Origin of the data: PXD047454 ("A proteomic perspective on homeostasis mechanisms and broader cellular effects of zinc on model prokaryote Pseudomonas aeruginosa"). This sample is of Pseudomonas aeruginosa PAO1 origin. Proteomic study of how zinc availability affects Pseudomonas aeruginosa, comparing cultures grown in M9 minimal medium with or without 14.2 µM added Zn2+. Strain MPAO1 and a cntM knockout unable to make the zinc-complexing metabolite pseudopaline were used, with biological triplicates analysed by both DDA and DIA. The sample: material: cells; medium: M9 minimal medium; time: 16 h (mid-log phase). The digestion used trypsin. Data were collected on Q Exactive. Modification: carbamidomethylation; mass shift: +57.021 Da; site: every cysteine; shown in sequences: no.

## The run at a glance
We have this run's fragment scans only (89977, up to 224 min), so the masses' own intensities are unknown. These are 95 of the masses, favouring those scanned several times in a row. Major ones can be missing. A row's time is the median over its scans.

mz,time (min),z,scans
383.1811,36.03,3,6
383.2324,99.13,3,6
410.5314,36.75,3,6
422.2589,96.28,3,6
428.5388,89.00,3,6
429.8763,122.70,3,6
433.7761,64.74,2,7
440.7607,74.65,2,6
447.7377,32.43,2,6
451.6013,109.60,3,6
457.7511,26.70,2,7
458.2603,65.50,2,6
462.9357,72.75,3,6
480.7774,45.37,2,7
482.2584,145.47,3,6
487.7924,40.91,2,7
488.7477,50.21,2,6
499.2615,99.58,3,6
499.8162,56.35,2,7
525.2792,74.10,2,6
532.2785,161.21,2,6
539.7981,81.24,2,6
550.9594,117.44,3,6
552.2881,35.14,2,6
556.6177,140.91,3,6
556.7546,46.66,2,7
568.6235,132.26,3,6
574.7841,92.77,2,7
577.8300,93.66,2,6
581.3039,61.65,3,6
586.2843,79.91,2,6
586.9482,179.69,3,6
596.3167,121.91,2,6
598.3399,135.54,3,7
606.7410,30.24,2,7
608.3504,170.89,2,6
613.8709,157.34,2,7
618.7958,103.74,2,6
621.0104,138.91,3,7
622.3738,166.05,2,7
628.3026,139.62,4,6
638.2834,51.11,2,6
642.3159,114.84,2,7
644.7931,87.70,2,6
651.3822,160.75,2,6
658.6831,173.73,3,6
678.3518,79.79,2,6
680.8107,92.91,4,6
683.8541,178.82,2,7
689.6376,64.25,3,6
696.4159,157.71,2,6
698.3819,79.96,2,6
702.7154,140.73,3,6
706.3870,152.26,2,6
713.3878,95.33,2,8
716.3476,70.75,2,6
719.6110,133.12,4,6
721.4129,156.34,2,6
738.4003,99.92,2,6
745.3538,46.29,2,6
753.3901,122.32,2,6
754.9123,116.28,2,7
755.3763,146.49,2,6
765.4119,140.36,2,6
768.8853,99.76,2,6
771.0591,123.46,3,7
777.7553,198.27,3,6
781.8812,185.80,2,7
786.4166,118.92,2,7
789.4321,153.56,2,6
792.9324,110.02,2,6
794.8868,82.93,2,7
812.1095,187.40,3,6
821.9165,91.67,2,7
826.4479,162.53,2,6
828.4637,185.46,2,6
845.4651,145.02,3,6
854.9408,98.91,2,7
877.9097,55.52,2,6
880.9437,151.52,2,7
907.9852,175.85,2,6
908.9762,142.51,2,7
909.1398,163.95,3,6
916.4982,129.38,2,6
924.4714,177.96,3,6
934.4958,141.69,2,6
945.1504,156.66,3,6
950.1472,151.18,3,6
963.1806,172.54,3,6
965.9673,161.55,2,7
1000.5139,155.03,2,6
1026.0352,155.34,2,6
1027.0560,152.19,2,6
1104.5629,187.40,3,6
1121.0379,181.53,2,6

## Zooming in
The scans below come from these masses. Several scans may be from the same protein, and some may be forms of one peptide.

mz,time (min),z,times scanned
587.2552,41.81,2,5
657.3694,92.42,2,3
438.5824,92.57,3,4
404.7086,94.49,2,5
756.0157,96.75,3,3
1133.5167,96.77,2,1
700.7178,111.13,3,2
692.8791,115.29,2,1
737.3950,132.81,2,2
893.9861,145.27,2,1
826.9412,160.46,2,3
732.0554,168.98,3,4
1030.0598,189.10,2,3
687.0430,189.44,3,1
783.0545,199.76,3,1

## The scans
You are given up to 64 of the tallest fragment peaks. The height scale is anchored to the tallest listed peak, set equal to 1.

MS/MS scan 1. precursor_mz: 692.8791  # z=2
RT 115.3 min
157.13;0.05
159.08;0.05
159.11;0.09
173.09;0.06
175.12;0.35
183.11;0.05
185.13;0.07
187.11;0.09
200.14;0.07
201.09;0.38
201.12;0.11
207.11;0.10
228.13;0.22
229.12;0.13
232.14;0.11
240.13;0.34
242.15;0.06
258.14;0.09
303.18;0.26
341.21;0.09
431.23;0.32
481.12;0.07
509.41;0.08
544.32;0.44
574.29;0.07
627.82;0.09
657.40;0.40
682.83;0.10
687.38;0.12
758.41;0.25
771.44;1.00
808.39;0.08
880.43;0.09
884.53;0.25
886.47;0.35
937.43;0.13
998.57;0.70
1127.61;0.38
Fragment matches:
175.12: y1+
232.14: y2+
303.18: y3+
431.23: y4+
544.32: y5+
657.40: y6+
771.44: y7+
884.53: y8+
998.57: y9+
1127.61: y10+
159.08: b2+
258.14: b3+
240.13: b3-H2O+
159.11: internal SV-CO
187.11: internal SV
200.14: internal NL-CO
201.12: internal VE-CO
228.13: internal NL
229.12: internal VE
242.15: internal LQ
341.21: internal LNL
Proposed sequence: ASVENLNLLQAGR
Est. probability: 99%
Source protein: C4-dicarboxylate ABC transporter (PA5545, Q9HT29)

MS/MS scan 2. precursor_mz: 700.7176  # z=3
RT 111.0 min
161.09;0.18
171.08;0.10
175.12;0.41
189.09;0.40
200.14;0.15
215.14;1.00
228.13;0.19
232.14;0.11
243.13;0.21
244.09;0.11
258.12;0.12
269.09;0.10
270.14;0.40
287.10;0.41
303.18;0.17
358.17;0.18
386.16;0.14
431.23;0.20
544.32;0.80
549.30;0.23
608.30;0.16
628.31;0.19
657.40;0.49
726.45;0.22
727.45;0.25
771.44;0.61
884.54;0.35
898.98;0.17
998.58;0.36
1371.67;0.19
Relative to scan 1, this peptide measures about 715.39 Da heavier. Recurring here: scan 1's y2+, y3+, y4+, y5+, y6+, y7+, y8+ and y9+.
Fragment matches:
175.12: y1+
232.14: y2+
303.18: y3+
431.23: y4+
544.32: y5+
657.40: y6+
771.44: y7+
884.54: y8+
998.58: y9+
189.09: b2+
171.08: b2-H2O+
270.14: b3-H2O+
161.09: a2+
200.14: internal KA
228.13: internal VQ
244.09: internal EN
Proposed sequence: TSVQATKASVENLNLLQAGR
Est. probability: 99%
Source protein: C4-dicarboxylate ABC transporter (PA5545, Q9HT29)

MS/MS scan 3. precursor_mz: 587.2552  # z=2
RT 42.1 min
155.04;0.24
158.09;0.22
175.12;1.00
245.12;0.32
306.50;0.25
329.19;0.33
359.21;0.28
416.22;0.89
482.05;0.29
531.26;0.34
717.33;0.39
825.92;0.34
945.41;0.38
Fragment matches:
175.12: y1+
329.19: y3+
416.22: y4+
531.26: y5+
717.33: y6+
945.41: y9+
158.09: y1-NH3+
155.04: b2-NH3+
Proposed sequence: GNGGGNWDSGPR
Est. probability: 99%
Source protein: RcnB family protein (PA2562, Q9I0S3)

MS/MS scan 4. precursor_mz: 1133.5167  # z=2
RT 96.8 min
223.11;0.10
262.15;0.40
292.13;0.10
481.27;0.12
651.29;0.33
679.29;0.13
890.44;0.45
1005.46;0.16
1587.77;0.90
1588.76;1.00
Fragment matches:
262.15: y2+
890.44: y9+
1005.46: y10+
1587.77: y16+
679.29: b5+
223.11: a2+
651.29: a5+
292.13: internal YQ
1588.76: y16+ M+1
Proposed sequence: SYYQHPSAIVDDGAQIGSDSR
Est. probability: 60%
Alternatives: other, probability 40%
Source protein: UDP-2-acetamido-3-amino-2,3-dideoxy-D-glucuronate N-acetyltransferase (wbpD, G3XD01), if the peptide is right

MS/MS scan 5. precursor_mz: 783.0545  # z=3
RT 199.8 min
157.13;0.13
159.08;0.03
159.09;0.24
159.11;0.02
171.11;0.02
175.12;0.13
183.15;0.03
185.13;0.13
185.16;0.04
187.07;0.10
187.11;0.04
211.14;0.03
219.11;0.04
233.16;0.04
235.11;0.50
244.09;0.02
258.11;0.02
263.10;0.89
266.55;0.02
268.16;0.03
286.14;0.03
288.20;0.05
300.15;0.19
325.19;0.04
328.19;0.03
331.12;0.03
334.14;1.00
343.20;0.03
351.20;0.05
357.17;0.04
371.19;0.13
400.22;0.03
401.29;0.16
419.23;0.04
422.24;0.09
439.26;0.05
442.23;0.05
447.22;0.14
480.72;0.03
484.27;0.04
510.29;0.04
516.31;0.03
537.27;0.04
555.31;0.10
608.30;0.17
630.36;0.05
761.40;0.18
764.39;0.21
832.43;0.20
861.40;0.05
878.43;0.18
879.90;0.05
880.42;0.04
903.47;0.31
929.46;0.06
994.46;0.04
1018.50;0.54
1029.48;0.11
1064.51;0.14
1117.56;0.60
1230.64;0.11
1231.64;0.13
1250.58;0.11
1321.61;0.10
Fragment matches:
351.20: y3+
422.24: y4+
537.27: y5+
608.30: y6+
764.39: y8+
878.43: y9+
1064.51: y10+
1250.58: y12+
1321.61: y13+
187.07: b2+
300.15: b3+
371.19: b4+
484.27: b5+
555.31: b6+
861.40: y9-NH3+
159.08: a2+
343.20: a4+
244.09: internal DAG
258.11: internal ADA
286.14: internal LGD
357.17: internal ALGD
159.09: W immonium
Proposed sequence: GELALALGDSVADAWNGVADAGFK
Est. probability: 99%
Source protein: C4-dicarboxylate ABC transporter (PA5545, Q9HT29)

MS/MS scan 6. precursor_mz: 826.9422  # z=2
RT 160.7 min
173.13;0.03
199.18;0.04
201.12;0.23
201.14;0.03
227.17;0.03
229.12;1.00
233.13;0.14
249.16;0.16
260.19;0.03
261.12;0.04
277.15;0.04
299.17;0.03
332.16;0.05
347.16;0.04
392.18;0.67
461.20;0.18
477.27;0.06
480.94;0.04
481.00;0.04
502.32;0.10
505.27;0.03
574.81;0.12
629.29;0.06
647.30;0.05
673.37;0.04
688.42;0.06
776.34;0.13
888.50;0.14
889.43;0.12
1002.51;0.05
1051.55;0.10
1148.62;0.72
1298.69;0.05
Fragment matches:
260.19: y2+
502.32: y4+
688.42: y6+
888.50: y8+
1148.62: y10+
574.81: y10++
229.12: b2+
392.18: b3+
505.27: b4+
201.12: a2+
477.27: a4+
199.18: internal LI-CO
227.17: internal LI
233.13: internal PY-CO
249.16: internal YL-CO
261.12: internal PY
277.15: internal YL
332.16: internal PYA
461.20: internal PYAE
647.30: internal PYAESV
Proposed sequence: VEYLPYAESVELIK
Est. probability: 99%
Source protein: C4-dicarboxylate ABC transporter (PA5545, Q9HT29)

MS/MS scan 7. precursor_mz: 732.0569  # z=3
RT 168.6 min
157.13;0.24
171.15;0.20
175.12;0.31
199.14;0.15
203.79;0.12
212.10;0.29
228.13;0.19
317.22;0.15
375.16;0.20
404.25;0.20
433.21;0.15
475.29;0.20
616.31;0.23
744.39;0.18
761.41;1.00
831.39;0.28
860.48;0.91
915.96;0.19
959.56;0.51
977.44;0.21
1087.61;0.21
Fragment matches:
317.22: y3+
404.25: y4+
475.29: y5+
761.41: y8+
860.48: y9+
959.56: y10+
1087.61: y11+
831.39: b8+
744.39: y8-NH3+
977.44: b9-NH3+
157.13: a2+
171.15: internal VV-CO
199.14: internal VV
212.10: internal PN
228.13: internal QV
375.16: internal YPN
616.31: internal PNYIQ
Proposed sequence: AIGNTYPNYIQVVASQASGIK
Est. probability: 90%
Source protein: C4-dicarboxylate ABC transporter (PA5545, Q9HT29)

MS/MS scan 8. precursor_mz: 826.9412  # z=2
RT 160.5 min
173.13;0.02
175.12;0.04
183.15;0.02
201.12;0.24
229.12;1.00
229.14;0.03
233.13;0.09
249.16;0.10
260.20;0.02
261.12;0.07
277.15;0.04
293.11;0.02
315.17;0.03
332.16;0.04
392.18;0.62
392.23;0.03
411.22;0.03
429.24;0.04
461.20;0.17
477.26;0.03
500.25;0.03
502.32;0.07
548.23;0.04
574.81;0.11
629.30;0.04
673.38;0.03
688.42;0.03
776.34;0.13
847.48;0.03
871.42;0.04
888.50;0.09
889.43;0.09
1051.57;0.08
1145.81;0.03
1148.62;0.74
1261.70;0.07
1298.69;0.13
The same precursor as scan 6 and at about the same time. Shared peaks include that scan's b2+, b3+, y2+, y4+, y6+, y8+, y10+ and y10++.
Fragment matches:
260.20: y2+
502.32: y4+
688.42: y6+
888.50: y8+
1051.57: y9+
1148.62: y10+
574.81: y10++
1261.70: y11+
229.12: b2+
392.18: b3+
201.12: a2+
233.13: internal PY-CO
249.16: internal YL-CO
261.12: internal PY
277.15: internal YL
293.11: internal EY
332.16: internal PYA
429.24: internal SVEL
461.20: internal PYAE
548.23: internal PYAES
Proposed sequence: VEYLPYAESVELIK
Est. probability: 99%
Source protein: C4-dicarboxylate ABC transporter (PA5545, Q9HT29)

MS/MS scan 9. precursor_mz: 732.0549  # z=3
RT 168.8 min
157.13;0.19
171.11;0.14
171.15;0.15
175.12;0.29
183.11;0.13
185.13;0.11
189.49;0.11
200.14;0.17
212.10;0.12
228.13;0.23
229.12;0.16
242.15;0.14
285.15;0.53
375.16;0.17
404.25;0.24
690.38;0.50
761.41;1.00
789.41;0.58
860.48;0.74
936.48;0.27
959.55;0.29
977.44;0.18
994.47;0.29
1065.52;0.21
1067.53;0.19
The same precursor as scan 7 and at about the same time. The peaks in common include that scan's y4+, y8+, y9+ and y10+.
Fragment matches:
404.25: y4+
690.38: y7+
761.41: y8+
860.48: y9+
959.55: y10+
185.13: b2+
242.15: b3+
994.47: b9+
977.44: b9-NH3+
157.13: a2+
171.11: internal IG
200.14: internal QV-CO
228.13: internal QV
285.15: internal IGN
375.16: internal YPN
Proposed sequence: AIGNTYPNYIQVVASQASGIK
Est. probability: 90%
Source protein: C4-dicarboxylate ABC transporter (PA5545, Q9HT29)

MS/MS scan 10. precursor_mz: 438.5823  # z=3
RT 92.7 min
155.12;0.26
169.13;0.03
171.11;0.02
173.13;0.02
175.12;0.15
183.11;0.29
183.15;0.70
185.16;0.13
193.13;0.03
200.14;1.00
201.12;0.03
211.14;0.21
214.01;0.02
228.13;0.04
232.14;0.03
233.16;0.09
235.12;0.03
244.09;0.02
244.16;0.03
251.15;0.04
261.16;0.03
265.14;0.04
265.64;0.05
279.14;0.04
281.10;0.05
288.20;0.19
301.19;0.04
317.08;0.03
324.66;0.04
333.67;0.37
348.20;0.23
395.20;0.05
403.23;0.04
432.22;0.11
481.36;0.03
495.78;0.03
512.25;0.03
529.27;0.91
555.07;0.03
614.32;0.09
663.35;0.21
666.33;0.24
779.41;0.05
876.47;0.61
Fragment matches:
175.12: y1+
432.22: y4+
529.27: y5+
265.14: y5++
666.33: y6+
333.67: y6++
779.41: y7+
876.47: y8+
228.13: b2+
512.25: y5-NH3+
324.66: y6-H2O++
200.14: a2+
183.15: internal LP-CO
211.14: internal LP
235.12: internal HP
251.15: internal LH
348.20: internal PLH
Proposed sequence: NLPIPLHPGAER
Est. probability: 99%
Source protein: C4-dicarboxylate ABC transporter (PA5545, Q9HT29)

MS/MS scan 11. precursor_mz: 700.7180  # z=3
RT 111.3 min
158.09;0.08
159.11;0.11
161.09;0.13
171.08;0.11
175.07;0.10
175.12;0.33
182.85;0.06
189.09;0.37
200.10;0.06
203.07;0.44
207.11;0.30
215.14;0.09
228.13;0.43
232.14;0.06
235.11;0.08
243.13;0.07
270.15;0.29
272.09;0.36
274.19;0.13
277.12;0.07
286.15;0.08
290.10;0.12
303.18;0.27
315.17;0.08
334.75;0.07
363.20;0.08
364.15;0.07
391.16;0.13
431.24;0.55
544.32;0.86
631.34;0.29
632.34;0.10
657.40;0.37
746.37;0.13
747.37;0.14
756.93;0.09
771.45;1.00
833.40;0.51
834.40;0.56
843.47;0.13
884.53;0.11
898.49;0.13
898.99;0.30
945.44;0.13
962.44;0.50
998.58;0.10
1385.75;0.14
The same precursor as scan 2 and at about the same time. Shared peaks include that scan's y2+, y3+, y4+, y5+, y6+, y7+, y8+ and y9+.
Fragment matches:
175.12: y1+
232.14: y2+
303.18: y3+
431.24: y4+
544.32: y5+
657.40: y6+
771.45: y7+
884.53: y8+
998.58: y9+
756.93: y14++
189.09: b2+
158.09: y1-NH3+
286.15: y3-NH3+
898.49: y17-NH3++
171.08: b2-H2O+
270.15: b3-H2O+
161.09: a2+
200.10: internal QA
228.13: internal VQ
315.17: internal SVQ
Proposed sequence: TSVQATKASVENLNLLQAGR
Est. probability: 99%
Source protein: C4-dicarboxylate ABC transporter (PA5545, Q9HT29)
Probably mixed in: SDSFESDLDEVR (2+), giving b2+ 203.07, y2+ 274.19, b3+ 290.10, y5+ 631.34, y6+ 746.37, y7+ 833.40, y8+ 962.44

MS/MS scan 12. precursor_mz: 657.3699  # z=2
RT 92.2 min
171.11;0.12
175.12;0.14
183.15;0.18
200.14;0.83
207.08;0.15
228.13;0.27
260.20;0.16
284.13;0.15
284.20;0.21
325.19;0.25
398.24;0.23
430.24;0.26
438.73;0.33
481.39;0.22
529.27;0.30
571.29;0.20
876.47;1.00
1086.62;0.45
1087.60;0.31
The same neutral mass as scan 10, at another charge. Recurring here: scan 10's b2+, y1+, y5+ and y8+.
Fragment matches:
175.12: y1+
529.27: y5+
876.47: y8+
438.73: y8++
1086.62: y10+
228.13: b2+
325.19: b3+
200.14: a2+
Proposed sequence: NLPIPLHPGAER
Est. probability: 90%
Source protein: C4-dicarboxylate ABC transporter (PA5545, Q9HT29)

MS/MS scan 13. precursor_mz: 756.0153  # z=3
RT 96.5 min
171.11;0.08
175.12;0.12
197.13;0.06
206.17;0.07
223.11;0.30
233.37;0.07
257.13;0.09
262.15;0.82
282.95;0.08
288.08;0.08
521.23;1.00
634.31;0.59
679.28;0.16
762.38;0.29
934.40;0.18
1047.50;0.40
Fragment matches:
175.12: y1+
262.15: y2+
521.23: y5+
634.31: y6+
762.38: y7+
679.28: b5+
934.40: b8+
1047.50: b9+
223.11: a2+
171.11: internal IG
257.13: internal GAQ
288.08: internal DDG
Proposed sequence: SYYQHPSAIVDDGAQIGSDSR
Est. probability: 90%
Source protein: UDP-2-acetamido-3-amino-2,3-dideoxy-D-glucuronate N-acetyltransferase (wbpD, G3XD01)

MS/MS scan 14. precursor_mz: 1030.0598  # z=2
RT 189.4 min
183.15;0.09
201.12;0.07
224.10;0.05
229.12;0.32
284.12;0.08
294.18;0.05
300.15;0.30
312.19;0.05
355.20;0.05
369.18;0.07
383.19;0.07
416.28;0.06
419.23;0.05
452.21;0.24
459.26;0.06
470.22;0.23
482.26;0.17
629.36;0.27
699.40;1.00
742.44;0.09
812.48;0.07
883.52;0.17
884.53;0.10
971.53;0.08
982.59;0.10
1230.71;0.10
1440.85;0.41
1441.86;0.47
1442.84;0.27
Fragment matches:
416.28: y4+
699.40: y7+
812.48: y8+
883.52: y9+
982.59: y10+
1230.71: y12+
1440.85: y14+
229.12: b2+
300.15: b3+
369.18: b4-H2O+
470.22: b5-H2O+
201.12: a2+
284.12: internal PAD
294.18: internal PIT-H2O
312.19: internal PIT
383.19: internal PADV
419.23: internal TFVA
459.26: internal PITF
482.26: internal PADVV
629.36: internal PITFVA
1441.86: y14+ M+1
Proposed sequence: DLASTMPITFVAIPADVVAK
Est. probability: 90%
Source protein: C4-dicarboxylate ABC transporter (PA5545, Q9HT29)

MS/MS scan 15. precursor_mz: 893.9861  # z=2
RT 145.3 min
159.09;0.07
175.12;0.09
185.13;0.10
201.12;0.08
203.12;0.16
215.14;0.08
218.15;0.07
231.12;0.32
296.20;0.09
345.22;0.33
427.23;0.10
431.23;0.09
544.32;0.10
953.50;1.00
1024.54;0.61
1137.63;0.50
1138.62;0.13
Fragment matches: no assignments
Proposed sequence: not identified

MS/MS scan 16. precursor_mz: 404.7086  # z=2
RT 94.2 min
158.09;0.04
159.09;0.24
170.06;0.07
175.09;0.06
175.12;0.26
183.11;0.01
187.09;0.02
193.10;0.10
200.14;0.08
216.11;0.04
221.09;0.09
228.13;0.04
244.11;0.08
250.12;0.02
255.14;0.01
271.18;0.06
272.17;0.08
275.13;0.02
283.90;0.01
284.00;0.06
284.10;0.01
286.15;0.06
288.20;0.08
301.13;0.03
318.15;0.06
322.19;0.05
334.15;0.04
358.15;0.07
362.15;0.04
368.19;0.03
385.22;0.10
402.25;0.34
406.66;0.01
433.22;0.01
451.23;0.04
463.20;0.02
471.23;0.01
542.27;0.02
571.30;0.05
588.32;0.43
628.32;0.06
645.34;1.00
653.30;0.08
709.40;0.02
Fragment matches: no assignments
Proposed sequence: not identified

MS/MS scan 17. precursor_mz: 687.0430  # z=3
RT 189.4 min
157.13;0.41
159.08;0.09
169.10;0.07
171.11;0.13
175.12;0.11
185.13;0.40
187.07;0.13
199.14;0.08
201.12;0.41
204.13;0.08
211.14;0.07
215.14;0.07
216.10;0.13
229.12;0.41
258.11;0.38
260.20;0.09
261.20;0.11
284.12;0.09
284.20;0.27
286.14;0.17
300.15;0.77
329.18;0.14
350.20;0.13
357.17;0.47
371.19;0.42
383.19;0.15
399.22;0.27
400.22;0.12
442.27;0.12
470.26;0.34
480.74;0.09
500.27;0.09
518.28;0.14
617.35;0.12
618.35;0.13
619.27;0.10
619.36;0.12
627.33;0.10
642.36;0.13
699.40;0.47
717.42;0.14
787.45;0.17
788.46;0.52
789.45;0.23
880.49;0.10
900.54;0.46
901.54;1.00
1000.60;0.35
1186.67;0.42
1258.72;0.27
The same neutral mass as scan 14, at another charge and at about the same time. Recurring here: scan 14's b2+, b3+ and y7+.
Fragment matches:
699.40: y7+
350.20: y7++
442.27: y9++
880.49: y17++
229.12: b2+
300.15: b3+
619.27: b6+
201.12: a2+
284.12: internal PAD
284.20: internal VAI
286.14: internal ADV
383.19: internal PADV
Proposed sequence: DLASTMPITFVAIPADVVAK
Est. probability: 90%
Source protein: C4-dicarboxylate ABC transporter (PA5545, Q9HT29)

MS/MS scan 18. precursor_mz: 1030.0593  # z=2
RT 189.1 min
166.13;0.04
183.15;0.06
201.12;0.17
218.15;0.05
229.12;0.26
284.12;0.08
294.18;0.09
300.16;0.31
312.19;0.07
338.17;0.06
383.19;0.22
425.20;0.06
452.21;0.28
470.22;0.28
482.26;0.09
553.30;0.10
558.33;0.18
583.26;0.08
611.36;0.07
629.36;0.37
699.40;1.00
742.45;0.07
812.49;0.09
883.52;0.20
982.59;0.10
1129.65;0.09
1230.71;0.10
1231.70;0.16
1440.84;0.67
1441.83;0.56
Same precursor as scan 14 and at about the same time. Shared peaks include that scan's b2+, b3+, y7+, y8+, y9+, y10+, y12+ and y14+.
Fragment matches:
218.15: y2+
699.40: y7+
812.49: y8+
883.52: y9+
982.59: y10+
1230.71: y12+
1440.84: y14+
229.12: b2+
300.16: b3+
470.22: b5-H2O+
201.12: a2+
284.12: internal PAD
294.18: internal PIT-H2O
312.19: internal PIT
383.19: internal PADV
482.26: internal PADVV
553.30: internal PADVVA
558.33: internal PITFV
1231.70: y12+ M+1
Proposed sequence: DLASTMPITFVAIPADVVAK
Est. probability: 99%
Source protein: C4-dicarboxylate ABC transporter (PA5545, Q9HT29)

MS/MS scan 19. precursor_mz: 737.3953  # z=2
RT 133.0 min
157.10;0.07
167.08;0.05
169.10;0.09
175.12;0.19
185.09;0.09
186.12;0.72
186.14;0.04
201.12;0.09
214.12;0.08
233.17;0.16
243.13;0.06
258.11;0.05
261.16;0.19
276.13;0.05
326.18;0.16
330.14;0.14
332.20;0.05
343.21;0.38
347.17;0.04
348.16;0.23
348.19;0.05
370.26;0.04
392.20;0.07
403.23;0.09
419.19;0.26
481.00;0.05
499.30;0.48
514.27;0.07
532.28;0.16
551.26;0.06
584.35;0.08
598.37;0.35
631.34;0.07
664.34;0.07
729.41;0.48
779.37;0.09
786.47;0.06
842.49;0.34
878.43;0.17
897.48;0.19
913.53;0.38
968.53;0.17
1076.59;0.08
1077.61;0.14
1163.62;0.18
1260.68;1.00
Fragment matches:
175.12: y1+
343.21: y3+
499.30: y5+
598.37: y6+
729.41: y7+
842.49: y8+
913.53: y9+
1076.59: y10+
1163.62: y11+
1260.68: y12+
214.12: b2+
326.18: y3-NH3+
186.12: a2+
157.10: internal VG
167.08: internal PS-H2O
169.10: internal PA
185.09: internal PS
330.14: internal PSY-H2O
348.16: internal PSY
348.19: internal YAL
419.19: internal PSYA
532.28: internal PSYAL
Proposed sequence: NVPSYALMVGVPAR
Est. probability: 99%
Source protein: UDP-2-acetamido-3-amino-2,3-dideoxy-D-glucuronate N-acetyltransferase (wbpD, G3XD01)
Probably mixed in: LGEHNIDVLEGNEQFINAAK (3+), giving y4+ 403.23, b5+ 551.26, b6+ 664.34, b7+ 779.37, b8+ 878.43

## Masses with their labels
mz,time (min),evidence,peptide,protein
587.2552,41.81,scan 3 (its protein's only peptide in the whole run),GNGGGNWDSGPR,RcnB family protein (Q9I0S3) (rests on one peptide)
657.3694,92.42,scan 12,NLPIPLHPGAER,C4-dicarboxylate ABC transporter (Q9HT29)
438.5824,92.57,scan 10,NLPIPLHPGAER,C4-dicarboxylate ABC transporter (Q9HT29)
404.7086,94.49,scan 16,unassigned,-
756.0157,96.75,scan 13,SYYQHPSAIVDDGAQIGSDSR,wbpD
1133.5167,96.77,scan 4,SYYQHPSAIVDDGAQIGSDSR (uncertain),"wbpD, if the peptide is right"
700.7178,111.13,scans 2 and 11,TSVQATKASVENLNLLQAGR,C4-dicarboxylate ABC transporter (Q9HT29)
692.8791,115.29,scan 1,ASVENLNLLQAGR,C4-dicarboxylate ABC transporter (Q9HT29)
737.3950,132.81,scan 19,NVPSYALMVGVPAR,wbpD
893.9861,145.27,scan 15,unassigned,-
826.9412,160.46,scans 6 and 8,VEYLPYAESVELIK,C4-dicarboxylate ABC transporter (Q9HT29)
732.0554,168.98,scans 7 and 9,AIGNTYPNYIQVVASQASGIK,C4-dicarboxylate ABC transporter (Q9HT29)
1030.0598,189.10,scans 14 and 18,DLASTMPITFVAIPADVVAK,C4-dicarboxylate ABC transporter (Q9HT29)
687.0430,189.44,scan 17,DLASTMPITFVAIPADVVAK,C4-dicarboxylate ABC transporter (Q9HT29)
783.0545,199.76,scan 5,GELALALGDSVADAWNGVADAGFK,C4-dicarboxylate ABC transporter (Q9HT29)

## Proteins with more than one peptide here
- Scans 1, 2, 5, 6, 7, 8, 9, 10, 11, 12, 14, 17 and 18: 7 peptides of C4-dicarboxylate ABC transporter (PA5545, Q9HT29). These scans cover residues 60-103, 111-131, 171-184, 204-223 and 298-309 of its 319 residues.
- Scans 13 and 19: 2 peptides of UDP-2-acetamido-3-amino-2,3-dideoxy-D-glucuronate N-acetyltransferase (wbpD, G3XD01). These scans cover residues 2-22 and 137-150 of its 191 residues. Scan 4 may belong here too.